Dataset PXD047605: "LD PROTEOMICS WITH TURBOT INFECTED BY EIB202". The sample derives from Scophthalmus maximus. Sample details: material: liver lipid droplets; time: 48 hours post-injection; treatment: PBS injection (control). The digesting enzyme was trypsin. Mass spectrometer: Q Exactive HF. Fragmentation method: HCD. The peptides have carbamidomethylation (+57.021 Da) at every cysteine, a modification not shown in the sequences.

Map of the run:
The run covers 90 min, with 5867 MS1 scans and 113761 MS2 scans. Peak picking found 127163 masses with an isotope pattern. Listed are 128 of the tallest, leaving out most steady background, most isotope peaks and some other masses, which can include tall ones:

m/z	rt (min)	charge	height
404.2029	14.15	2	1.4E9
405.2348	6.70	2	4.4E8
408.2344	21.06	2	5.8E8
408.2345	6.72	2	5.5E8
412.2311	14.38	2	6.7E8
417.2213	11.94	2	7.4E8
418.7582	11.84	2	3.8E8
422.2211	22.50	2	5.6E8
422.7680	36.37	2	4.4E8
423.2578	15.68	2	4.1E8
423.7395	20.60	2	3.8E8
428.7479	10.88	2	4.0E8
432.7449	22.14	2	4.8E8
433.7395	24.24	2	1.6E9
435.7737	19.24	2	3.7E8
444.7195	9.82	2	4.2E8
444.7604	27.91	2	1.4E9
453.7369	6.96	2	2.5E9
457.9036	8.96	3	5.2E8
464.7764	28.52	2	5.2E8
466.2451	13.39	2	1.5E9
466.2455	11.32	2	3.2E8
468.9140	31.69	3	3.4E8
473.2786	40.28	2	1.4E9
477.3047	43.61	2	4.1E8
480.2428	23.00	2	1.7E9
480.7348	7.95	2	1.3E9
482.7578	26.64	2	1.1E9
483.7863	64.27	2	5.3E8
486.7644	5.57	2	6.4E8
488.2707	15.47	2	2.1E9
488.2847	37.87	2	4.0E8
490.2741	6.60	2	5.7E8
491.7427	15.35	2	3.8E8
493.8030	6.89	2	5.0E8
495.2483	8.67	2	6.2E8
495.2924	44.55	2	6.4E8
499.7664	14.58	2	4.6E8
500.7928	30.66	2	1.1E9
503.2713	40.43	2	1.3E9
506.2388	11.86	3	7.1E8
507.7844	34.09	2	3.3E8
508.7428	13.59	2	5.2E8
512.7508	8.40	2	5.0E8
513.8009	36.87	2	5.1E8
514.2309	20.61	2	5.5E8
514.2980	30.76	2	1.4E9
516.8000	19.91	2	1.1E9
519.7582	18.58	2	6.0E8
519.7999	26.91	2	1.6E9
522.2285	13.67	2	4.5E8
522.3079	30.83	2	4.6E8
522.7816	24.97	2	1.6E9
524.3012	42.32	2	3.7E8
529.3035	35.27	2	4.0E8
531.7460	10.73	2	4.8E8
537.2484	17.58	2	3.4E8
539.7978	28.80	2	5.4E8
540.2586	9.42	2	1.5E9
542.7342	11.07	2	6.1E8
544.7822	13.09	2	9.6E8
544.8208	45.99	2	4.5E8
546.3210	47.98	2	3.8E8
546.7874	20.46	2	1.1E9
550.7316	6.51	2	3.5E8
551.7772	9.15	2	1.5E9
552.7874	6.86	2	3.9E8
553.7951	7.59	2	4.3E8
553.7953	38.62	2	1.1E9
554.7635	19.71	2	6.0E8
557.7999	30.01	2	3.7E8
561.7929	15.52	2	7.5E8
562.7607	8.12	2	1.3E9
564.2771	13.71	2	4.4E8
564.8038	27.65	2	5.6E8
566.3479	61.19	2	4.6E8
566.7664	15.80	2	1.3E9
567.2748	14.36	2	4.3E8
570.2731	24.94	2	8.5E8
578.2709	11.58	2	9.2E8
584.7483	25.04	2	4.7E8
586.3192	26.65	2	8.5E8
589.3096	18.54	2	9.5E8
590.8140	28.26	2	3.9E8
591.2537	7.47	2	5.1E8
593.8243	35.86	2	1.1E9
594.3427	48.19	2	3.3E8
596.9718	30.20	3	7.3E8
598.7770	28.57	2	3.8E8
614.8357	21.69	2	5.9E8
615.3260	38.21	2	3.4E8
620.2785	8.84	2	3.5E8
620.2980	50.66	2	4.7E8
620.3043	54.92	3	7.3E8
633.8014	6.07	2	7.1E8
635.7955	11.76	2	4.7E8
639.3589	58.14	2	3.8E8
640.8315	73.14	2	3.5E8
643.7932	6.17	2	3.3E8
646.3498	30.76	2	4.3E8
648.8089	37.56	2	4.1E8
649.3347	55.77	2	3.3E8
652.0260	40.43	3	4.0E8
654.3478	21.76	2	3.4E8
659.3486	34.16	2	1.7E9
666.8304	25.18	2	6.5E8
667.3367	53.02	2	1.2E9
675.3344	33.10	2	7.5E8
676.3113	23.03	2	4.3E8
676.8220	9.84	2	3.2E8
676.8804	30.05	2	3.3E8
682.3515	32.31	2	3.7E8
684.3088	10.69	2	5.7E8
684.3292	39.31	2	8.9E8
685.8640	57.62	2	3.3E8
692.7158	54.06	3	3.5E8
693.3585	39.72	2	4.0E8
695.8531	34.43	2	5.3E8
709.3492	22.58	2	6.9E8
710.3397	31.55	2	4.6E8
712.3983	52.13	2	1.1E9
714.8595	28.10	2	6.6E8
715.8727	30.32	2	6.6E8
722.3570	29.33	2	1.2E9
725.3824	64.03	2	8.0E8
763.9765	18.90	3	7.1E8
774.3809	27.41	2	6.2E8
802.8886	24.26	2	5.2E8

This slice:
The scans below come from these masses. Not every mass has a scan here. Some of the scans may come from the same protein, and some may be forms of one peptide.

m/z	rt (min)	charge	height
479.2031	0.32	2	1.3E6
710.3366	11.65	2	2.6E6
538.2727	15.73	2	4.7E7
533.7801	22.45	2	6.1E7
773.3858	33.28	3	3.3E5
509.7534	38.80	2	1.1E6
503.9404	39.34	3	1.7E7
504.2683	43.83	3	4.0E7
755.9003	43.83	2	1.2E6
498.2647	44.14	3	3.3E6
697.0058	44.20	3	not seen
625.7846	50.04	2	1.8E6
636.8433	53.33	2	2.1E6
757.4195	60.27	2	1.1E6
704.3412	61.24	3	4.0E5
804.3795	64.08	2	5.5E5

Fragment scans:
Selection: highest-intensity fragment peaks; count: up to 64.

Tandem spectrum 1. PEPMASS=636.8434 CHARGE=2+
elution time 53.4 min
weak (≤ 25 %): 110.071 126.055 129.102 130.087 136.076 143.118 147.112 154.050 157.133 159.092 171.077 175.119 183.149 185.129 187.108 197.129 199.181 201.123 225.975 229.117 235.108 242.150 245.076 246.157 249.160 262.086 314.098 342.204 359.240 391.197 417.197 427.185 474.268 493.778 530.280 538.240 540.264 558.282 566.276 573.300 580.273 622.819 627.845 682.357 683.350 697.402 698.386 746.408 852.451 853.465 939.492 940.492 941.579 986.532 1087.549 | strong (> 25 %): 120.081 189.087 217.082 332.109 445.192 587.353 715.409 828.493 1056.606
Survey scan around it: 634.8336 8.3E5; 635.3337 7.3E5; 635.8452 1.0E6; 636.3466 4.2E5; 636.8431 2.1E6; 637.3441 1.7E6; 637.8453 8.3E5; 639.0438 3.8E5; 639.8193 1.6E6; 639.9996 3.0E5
Candidates, best first: {"SEDLLQLDLAR": "99%"}
Assignments: 175.119 y1, 246.157 y2, 359.240 y3, 474.268 y4, 587.353 y5, 715.409 y6, 828.493 y7, 941.579 y8, 1056.606 y9, 217.082 b2, 332.109 b3, 445.192 b4, 558.282 b5, 697.402 y6-H2O, 698.386 y6-NH3, 314.098 b3-H2O, 427.185 b4-H2O, 540.264 b5-H2O, 189.087 a2, 417.197 a4, 530.280 a5, 627.845 precursor-H2O²⁺, 157.133 internal LA-CO, 185.129 internal LA, 201.123 internal DL-CO, 229.117 internal DL, 242.150 internal LQ, 245.076 internal ED, 342.204 internal DLL

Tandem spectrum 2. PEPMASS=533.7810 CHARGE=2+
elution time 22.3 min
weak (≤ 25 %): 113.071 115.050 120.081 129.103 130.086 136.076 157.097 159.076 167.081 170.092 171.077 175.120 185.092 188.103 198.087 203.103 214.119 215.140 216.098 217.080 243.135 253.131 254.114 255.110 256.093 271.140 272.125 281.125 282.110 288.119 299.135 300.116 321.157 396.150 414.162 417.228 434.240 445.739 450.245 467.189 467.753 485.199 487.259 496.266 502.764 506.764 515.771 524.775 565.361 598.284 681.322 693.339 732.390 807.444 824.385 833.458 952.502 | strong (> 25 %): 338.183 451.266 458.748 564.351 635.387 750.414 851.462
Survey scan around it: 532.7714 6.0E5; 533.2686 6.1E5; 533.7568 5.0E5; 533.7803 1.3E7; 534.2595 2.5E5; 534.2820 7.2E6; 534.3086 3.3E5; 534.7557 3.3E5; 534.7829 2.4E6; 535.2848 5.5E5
Candidates, best first: {"GGTTDALLYR": "99%"}
Assignments: 175.120 y1, 338.183 y2, 451.266 y3, 564.351 y4, 635.387 y5, 750.414 y6, 851.462 y7, 952.502 y8, 115.050 b2, 216.098 b3, 321.157 y2-NH3, 434.240 y3-NH3, 833.458 y7-H2O, 417.228 y7-H2O²⁺, 467.753 y8-H2O²⁺, 496.266 y9-H2O²⁺, 198.087 b3-H2O, 299.135 b4-H2O, 414.162 b5-H2O, 485.199 b6-H2O, 598.284 b7-H2O, 188.103 a3, 524.775 precursor-H2O²⁺, 159.076 internal GT, 185.092 internal TT-H2O, 203.103 internal TT, 217.080 internal TD, 288.119 internal TDA, 136.076 Imm-Y

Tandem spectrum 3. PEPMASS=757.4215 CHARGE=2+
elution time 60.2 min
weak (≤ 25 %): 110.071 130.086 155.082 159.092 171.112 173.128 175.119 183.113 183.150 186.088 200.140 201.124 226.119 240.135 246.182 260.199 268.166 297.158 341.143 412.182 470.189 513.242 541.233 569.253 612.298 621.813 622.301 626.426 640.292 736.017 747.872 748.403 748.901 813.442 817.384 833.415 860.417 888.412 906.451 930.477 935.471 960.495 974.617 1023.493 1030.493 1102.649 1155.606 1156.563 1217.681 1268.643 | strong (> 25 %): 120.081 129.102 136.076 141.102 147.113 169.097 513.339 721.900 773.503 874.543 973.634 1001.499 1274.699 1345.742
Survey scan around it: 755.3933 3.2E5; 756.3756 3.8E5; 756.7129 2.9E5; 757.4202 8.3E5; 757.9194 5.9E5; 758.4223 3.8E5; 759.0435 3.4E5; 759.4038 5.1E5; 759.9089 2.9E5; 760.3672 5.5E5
Candidates, best first: {"APAGDEVTFLPGLVK": "99%"}
Assignments: 147.113 y1, 246.182 y2, 513.339 y5, 626.426 y6, 773.503 y7, 874.543 y8, 1102.649 y10, 1217.681 y11, 1274.699 y12, 1345.742 y13, 721.900 y14²⁺, 169.097 b2, 240.135 b3, 297.158 b4, 412.182 b5, 541.233 b6, 640.292 b7, 888.412 b9, 1001.499 b10, 1268.643 b13, 129.102 y1-H2O, 130.086 y1-NH3, 141.102 a2, 612.298 a7, 860.417 a9, 748.403 precursor-H2O²⁺, 748.901 precursor-NH3²⁺, 155.082 internal PG, 171.112 internal GL, 173.128 internal VT-CO, 183.113 internal VT-H2O, 201.124 internal VT, 226.119 internal PAG, 268.166 internal LPG, 470.189 internal PAGDE, 120.081 Imm-F

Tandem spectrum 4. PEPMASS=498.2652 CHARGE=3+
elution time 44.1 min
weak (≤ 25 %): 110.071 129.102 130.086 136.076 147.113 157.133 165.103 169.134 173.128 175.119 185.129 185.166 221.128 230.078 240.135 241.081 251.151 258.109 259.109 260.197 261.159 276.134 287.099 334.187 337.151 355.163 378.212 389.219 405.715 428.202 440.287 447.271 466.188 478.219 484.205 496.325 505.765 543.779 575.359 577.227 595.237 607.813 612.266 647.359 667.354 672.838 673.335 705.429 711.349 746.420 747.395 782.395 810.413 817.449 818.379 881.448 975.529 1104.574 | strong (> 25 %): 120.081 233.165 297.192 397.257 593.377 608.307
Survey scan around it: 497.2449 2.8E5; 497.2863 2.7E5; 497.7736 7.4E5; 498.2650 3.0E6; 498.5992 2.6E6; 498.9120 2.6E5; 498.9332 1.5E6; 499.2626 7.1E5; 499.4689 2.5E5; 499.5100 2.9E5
Candidates, best first: {"LFQEDN(-nh3)GLPVHLK": "70%", "none of these": "30%"}
Assignments: 147.113 y1, 260.197 y2, 397.257 y3, 496.325 y4, 593.377 y5, 297.192 y5²⁺, 975.529 y9, 1104.574 y10, 261.159 b2, 389.219 b3, 129.102 y1-H2O, 130.086 y1-NH3, 543.779 y10-H2O²⁺, 607.813 y11-H2O²⁺, 608.307 y11-NH3²⁺, 233.165 a2, 251.151 internal HL, 258.109 internal QE, 276.134 internal FQ, 334.187 internal PVH, 447.271 internal LPVH, 110.071 Imm-H, 120.081 Imm-F

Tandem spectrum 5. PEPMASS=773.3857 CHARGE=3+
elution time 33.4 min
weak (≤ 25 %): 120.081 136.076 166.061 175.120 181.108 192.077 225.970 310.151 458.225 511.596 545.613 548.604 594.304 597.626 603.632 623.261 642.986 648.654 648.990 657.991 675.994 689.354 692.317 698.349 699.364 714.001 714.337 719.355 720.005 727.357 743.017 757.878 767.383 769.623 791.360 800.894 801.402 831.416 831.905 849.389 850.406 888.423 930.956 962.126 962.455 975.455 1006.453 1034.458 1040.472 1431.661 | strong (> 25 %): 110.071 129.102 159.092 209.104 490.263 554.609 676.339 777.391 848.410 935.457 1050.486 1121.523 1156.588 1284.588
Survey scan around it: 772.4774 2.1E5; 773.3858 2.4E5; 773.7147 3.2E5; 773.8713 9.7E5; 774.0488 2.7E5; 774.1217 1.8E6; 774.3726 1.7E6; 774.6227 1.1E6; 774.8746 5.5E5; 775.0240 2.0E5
Candidates, best first: unknown
Several fragments fit a peptide of similar m/z: AHTTGETVVRPVM(ox)HEFYADSATWTVDR, 4+, precursor 773.87. Ions: 175.120 y1, 209.104 b2, 310.151 b3, 490.263 y4, 676.339 y5, 777.391 y6, 935.457 y8, 1050.486 y9, 1121.523 y10, 1284.588 y11, 1431.661 y12

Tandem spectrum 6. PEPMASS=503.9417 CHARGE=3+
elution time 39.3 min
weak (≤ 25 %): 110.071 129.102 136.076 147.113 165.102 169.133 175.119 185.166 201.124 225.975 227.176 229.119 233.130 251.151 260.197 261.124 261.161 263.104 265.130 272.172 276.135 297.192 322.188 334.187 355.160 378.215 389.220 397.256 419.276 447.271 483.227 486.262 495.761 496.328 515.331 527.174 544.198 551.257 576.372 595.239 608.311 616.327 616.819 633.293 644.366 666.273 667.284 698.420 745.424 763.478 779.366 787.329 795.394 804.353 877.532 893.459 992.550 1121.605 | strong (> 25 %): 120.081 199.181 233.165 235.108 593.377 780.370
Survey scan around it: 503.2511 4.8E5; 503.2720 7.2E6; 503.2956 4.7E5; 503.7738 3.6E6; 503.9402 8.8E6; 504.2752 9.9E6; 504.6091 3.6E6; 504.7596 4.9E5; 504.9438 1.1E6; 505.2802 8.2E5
Candidates, best first: {"LFQEDNGLPVHLK": "99%"}
Assignments: 147.113 y1, 260.197 y2, 397.256 y3, 496.328 y4, 593.377 y5, 297.192 y5²⁺, 763.478 y7, 877.532 y8, 992.550 y9, 1121.605 y10, 261.161 b2, 389.220 b3, 633.293 b5, 804.353 b7, 129.102 y1-H2O, 616.327 y11-H2O²⁺, 787.329 b7-NH3, 233.165 a2, 251.151 internal HL, 276.135 internal FQ, 334.187 internal PVH, 447.271 internal LPVH, 110.071 Imm-H, 120.081 Imm-F

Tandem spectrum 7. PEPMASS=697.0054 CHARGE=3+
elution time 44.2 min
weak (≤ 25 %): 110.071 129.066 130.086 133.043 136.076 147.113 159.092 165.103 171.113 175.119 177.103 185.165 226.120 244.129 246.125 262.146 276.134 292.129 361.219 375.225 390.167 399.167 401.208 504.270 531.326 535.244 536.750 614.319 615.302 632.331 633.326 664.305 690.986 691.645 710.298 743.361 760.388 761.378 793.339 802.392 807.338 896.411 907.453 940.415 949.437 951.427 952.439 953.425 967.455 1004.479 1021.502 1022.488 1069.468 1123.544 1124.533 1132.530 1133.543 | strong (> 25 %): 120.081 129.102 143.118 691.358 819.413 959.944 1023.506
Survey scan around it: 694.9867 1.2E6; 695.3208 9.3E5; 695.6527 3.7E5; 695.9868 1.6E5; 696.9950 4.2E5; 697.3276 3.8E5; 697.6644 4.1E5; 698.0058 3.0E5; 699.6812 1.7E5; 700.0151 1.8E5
Candidates, best first: {"GLPCDHSLSVGFQCGLVSR": "90%"}
Assignments: 175.119 y1, 262.146 y2, 361.219 y3, 531.326 y5, 691.358 y6, 819.413 y7, 1023.506 y9, 959.944 y17²⁺, 171.113 b2, 802.392 y7-NH3, 401.208 y7-H2O²⁺, 951.427 y17-NH3²⁺, 949.437 b9-H2O, 143.118 a2, 276.134 internal FQ, 710.298 internal PCDHSL, 110.071 Imm-H, 120.081 Imm-F, 133.043 Imm-C(cam)
Likely co-fragmented peptide: DKYQEEFQNFQQELDK, 3+, precursor 696.99. Ions: 147.113 y1, 244.129 b2, 375.225 y3, 504.270 y4, 632.331 y5, 760.388 y6, 793.339 b6, 907.453 y7, 1021.502 y8

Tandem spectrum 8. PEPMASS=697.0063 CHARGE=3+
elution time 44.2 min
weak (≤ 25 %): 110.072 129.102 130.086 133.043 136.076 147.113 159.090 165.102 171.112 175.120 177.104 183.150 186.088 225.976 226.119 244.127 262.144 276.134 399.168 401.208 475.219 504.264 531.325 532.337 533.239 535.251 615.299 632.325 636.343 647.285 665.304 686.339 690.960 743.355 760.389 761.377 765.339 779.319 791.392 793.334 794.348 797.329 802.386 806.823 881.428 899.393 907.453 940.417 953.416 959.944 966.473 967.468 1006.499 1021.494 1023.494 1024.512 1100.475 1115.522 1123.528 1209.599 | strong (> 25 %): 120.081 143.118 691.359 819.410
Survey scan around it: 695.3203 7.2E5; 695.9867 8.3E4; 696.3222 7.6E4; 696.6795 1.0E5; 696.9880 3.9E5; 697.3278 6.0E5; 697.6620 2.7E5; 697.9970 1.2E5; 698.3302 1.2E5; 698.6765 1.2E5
The same precursor as scan 7 and at about the same time. Shared peaks include that scan's b2, y1, y5, y6, y7, y9 and y17²⁺.
Candidates, best first: {"GLPCDHSLSVGFQCGLVSR": "90%"}
Assignments: 175.120 y1, 531.325 y5, 691.359 y6, 819.410 y7, 966.473 y8, 1023.494 y9, 1209.599 y11, 959.944 y17²⁺, 171.112 b2, 1123.528 b11, 802.386 y7-NH3, 401.208 y7-H2O²⁺, 475.219 b9-H2O²⁺, 143.118 a2, 276.134 internal FQ, 110.072 Imm-H, 120.081 Imm-F, 133.043 Imm-C(cam), 967.468 y8+i
Likely co-fragmented peptide: DKYQEEFQNFQQELDK, 3+, precursor 696.99. Ions: 147.113 y1, 244.127 b2, 504.264 y4, 535.251 b4, 632.325 y5, 793.334 b6, 907.453 y7, 1021.494 y8

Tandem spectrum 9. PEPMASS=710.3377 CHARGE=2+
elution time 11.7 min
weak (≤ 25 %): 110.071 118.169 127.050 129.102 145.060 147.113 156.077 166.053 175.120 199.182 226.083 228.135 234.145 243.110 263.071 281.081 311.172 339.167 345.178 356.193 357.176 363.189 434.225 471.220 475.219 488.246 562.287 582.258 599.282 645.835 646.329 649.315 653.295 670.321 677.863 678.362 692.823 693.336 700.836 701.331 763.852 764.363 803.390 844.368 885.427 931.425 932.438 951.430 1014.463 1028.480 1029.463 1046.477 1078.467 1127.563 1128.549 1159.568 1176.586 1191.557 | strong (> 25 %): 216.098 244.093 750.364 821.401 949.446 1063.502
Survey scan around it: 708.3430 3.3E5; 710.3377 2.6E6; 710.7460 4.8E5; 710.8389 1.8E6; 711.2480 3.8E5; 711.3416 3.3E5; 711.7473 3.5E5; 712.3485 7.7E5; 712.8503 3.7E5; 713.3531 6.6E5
Candidates, best first: {"QDARQDSKQESK": "40%", "none of these": "60%"}
Assignments: 147.113 y1, 234.145 y2, 363.189 y3, 821.401 y7, 949.446 y8, 1176.586 y10, 244.093 b2, 599.282 b5, 129.102 y1-H2O, 345.178 y3-H2O, 803.390 y7-H2O, 932.438 y8-NH3, 1159.568 y10-NH3, 226.083 b2-H2O, 582.258 b5-NH3, 216.098 a2, 701.331 precursor-H2O²⁺

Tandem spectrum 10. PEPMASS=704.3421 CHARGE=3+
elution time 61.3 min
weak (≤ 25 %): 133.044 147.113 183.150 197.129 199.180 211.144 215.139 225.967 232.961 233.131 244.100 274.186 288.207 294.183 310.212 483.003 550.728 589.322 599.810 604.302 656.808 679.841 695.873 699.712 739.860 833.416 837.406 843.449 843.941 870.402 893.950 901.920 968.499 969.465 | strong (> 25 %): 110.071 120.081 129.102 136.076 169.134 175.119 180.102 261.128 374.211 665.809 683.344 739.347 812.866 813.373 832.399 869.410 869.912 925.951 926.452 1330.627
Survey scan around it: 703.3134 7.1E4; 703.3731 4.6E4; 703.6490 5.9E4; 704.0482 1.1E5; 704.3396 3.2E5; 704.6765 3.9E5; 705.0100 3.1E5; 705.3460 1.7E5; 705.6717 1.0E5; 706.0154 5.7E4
Candidates, best first: {"LM(ox)ILM(ox)FPYTHQDWEVR": "99%"}
Assignments: 175.119 y1, 274.186 y2, 832.399 y6, 969.465 y7, 1330.627 y10, 665.809 y10²⁺, 739.347 y11²⁺, 812.866 y12²⁺, 869.410 y13²⁺, 925.951 y14²⁺, 261.128 b2, 374.211 b3, 656.808 y10-H2O²⁺, 837.406 y13-CH4SO²⁺, 893.950 y14-CH4SO²⁺, 197.129 b2-CH4SO, 310.212 b3-CH4SO, 233.131 a2, 110.071 Imm-H, 120.081 Imm-F, 136.076 Imm-Y, 813.373 y12²⁺+i, 869.912 y13²⁺+i, 926.452 y14²⁺+i

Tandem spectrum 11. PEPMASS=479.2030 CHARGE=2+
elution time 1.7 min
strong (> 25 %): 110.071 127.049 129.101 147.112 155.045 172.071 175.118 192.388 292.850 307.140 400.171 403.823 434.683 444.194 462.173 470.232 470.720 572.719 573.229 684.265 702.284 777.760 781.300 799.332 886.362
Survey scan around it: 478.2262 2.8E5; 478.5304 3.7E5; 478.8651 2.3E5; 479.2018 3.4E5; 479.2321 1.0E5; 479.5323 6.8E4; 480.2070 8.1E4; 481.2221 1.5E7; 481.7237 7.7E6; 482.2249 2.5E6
Candidates, best first: unknown

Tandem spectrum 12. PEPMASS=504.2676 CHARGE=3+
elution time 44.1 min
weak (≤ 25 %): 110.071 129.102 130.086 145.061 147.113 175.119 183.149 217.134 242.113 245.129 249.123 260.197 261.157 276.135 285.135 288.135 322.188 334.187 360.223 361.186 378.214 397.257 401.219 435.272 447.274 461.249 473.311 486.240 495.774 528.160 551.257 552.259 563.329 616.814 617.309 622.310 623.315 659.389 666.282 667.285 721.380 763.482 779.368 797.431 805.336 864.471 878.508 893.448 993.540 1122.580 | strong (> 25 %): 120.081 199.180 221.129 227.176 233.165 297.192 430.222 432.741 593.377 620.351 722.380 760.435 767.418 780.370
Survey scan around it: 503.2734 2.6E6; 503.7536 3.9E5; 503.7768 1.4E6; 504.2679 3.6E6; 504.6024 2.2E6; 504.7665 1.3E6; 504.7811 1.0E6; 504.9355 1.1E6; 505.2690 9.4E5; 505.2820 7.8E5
Relative to scan 6, this peptide measures about 0.98 Da heavier. Shared peaks include that scan's b2, y1, y2, y3, y5, y5²⁺ and y7. Moved by the same mass: scan 6's b7 to 805.336, y8 to 878.508, y9 to 993.540, y10 to 1122.580.
Candidates, best first: {"LFQEDN(deam)GLPVHLK": "99%"}
Assignments: 147.113 y1, 260.197 y2, 397.257 y3, 593.377 y5, 297.192 y5²⁺, 763.482 y7, 878.508 y8, 993.540 y9, 1122.580 y10, 261.157 b2, 805.336 b7, 129.102 y1-H2O, 130.086 y1-NH3, 616.814 y11-H2O²⁺, 233.165 a2, 334.187 internal PVH, 447.274 internal LPVH, 110.071 Imm-H, 120.081 Imm-F, 617.309 y11-H2O²⁺+i

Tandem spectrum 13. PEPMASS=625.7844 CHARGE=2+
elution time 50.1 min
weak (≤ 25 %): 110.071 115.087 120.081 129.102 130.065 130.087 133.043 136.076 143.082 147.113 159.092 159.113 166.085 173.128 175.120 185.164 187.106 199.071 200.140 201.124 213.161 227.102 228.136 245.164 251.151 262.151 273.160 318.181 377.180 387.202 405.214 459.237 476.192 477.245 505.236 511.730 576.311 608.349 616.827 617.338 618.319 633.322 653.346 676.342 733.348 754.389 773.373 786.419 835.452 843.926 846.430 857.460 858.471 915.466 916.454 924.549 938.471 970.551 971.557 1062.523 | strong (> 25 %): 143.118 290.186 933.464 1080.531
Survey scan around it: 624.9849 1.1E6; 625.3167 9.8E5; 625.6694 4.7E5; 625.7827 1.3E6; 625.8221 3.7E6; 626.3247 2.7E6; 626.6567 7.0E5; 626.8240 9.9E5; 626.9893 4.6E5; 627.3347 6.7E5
Candidates, best first: none found

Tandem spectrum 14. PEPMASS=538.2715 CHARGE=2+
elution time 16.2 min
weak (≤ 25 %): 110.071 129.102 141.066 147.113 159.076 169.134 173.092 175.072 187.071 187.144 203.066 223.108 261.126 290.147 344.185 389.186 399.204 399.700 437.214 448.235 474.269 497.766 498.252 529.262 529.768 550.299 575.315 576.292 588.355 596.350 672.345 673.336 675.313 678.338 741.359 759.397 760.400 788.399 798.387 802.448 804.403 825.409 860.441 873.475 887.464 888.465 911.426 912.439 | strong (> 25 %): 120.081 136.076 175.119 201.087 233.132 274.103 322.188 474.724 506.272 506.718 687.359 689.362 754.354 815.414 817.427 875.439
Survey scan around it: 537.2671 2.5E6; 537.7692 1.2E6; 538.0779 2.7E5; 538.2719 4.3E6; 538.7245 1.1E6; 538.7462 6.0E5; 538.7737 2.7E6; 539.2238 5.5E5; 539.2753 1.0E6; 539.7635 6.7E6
Candidates, best first: {"M(ox)LQHIDFR": "99%"}
Assignments: 175.119 y1, 322.188 y2, 437.214 y3, 550.299 y4, 687.359 y5, 344.185 y5²⁺, 815.414 y6, 261.126 b2, 389.186 b3, 754.354 b6, 798.387 y6-NH3, 399.204 y6-H2O²⁺, 399.700 y6-NH3²⁺, 233.132 a2, 506.272 precursor-CH4SO²⁺, 529.262 precursor-H2O²⁺, 110.071 Imm-H, 120.081 Imm-F, 529.768 precursor-H2O²⁺+i
Likely co-fragmented peptide: SDALNTAIDR, 2+, precursor 538.27. Ions: 203.066 b2, 274.103 b3, 290.147 y2, 474.269 y4, 575.315 y5, 689.362 y6, 873.475 y8

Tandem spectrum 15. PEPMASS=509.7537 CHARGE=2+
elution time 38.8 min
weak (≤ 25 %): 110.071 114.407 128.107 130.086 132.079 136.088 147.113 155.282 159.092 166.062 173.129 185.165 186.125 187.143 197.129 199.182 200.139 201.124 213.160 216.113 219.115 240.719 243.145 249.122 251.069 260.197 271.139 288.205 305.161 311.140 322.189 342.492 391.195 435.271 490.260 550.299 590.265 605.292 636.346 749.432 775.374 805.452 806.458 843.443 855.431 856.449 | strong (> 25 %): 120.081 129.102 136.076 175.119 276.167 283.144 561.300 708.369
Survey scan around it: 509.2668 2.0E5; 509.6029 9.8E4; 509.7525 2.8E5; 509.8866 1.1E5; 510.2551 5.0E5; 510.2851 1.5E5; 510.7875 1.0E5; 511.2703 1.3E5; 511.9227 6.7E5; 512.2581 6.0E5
Candidates, best first: {"YFFAVDTR": "99%"}
Assignments: 175.119 y1, 276.167 y2, 391.195 y3, 490.260 y4, 561.300 y5, 708.369 y6, 855.431 y7, 311.140 b2, 283.144 a2, 219.115 internal FA, 120.081 Imm-F, 136.076 Imm-Y

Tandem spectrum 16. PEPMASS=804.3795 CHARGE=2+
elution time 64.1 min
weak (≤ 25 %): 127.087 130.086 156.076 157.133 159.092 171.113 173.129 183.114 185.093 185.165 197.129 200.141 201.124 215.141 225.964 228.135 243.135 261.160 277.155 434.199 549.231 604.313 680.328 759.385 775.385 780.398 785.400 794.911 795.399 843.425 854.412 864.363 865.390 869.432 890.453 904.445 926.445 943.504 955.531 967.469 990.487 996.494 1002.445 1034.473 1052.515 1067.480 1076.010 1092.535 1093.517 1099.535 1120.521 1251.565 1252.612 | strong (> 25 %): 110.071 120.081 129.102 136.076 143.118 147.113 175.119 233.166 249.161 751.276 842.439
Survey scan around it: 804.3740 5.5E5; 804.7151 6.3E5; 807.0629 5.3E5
Candidates, best first: no peptide assigned

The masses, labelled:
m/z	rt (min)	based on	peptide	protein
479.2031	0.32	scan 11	no label	-
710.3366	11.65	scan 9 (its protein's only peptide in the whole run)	QDARQDSKQESK (only a guess)	ZZZ3, if the peptide is right (rests on one peptide)
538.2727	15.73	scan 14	M(ox)LQHIDFR	Lysosomal protective protein (A0A2U9BF79)
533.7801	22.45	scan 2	GGTTDALLYR	Collagen alpha-1(XII) chain (A0A6A4RXY6)
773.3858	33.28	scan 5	no label	-
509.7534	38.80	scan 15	YFFAVDTR	Fork-head domain-containing protein (A0A6A4T9I5)
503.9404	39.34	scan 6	LFQEDNGLPVHLK	Collagen alpha-1(XII) chain (A0A6A4RXY6)
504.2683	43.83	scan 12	LFQEDN(deam)GLPVHLK	Collagen alpha-1(XII) chain (A0A6A4RXY6)
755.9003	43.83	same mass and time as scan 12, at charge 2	LFQEDN(deam)GLPVHLK	Collagen alpha-1(XII) chain (A0A6A4RXY6)
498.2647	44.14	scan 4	LFQEDN(-nh3)GLPVHLK (uncertain)	Collagen alpha-1(XII) chain (A0A6A4RXY6), if the peptide is right
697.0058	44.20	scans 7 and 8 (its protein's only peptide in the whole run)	GLPCDHSLSVGFQCGLVSR	Fibulin-1 (A0A2U9BVH2) (rests on one peptide)
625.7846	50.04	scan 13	no label	-
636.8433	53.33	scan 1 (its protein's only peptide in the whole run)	SEDLLQLDLAR	prss59 (rests on one peptide)
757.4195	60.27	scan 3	APAGDEVTFLPGLVK	Lysosomal protective protein (A0A2U9BF79)
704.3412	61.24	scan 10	LM(ox)ILM(ox)FPYTHQDWEVR	Fork-head domain-containing protein (A0A6A4T9I5)
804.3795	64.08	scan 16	no label	-

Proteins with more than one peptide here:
- Scans 2, 6 and 12: 2 peptides of Collagen alpha-1(XII) chain (F2P81_024602, A0A6A4RXY6). These scans cover residues 63-85 of its 2462 residues. Scan 4 may belong here too.
- Scans 3 and 14: 2 peptides of Lysosomal protective protein (SMAX5B_005586, A0A2U9BF79). These scans cover residues 9-16 and 286-300 of its 739 residues.
- Scans 10 and 15: 2 peptides of Fork-head domain-containing protein (F2P81_008069, A0A6A4T9I5). These scans cover residues 101-108 and 114-129 of its 542 residues.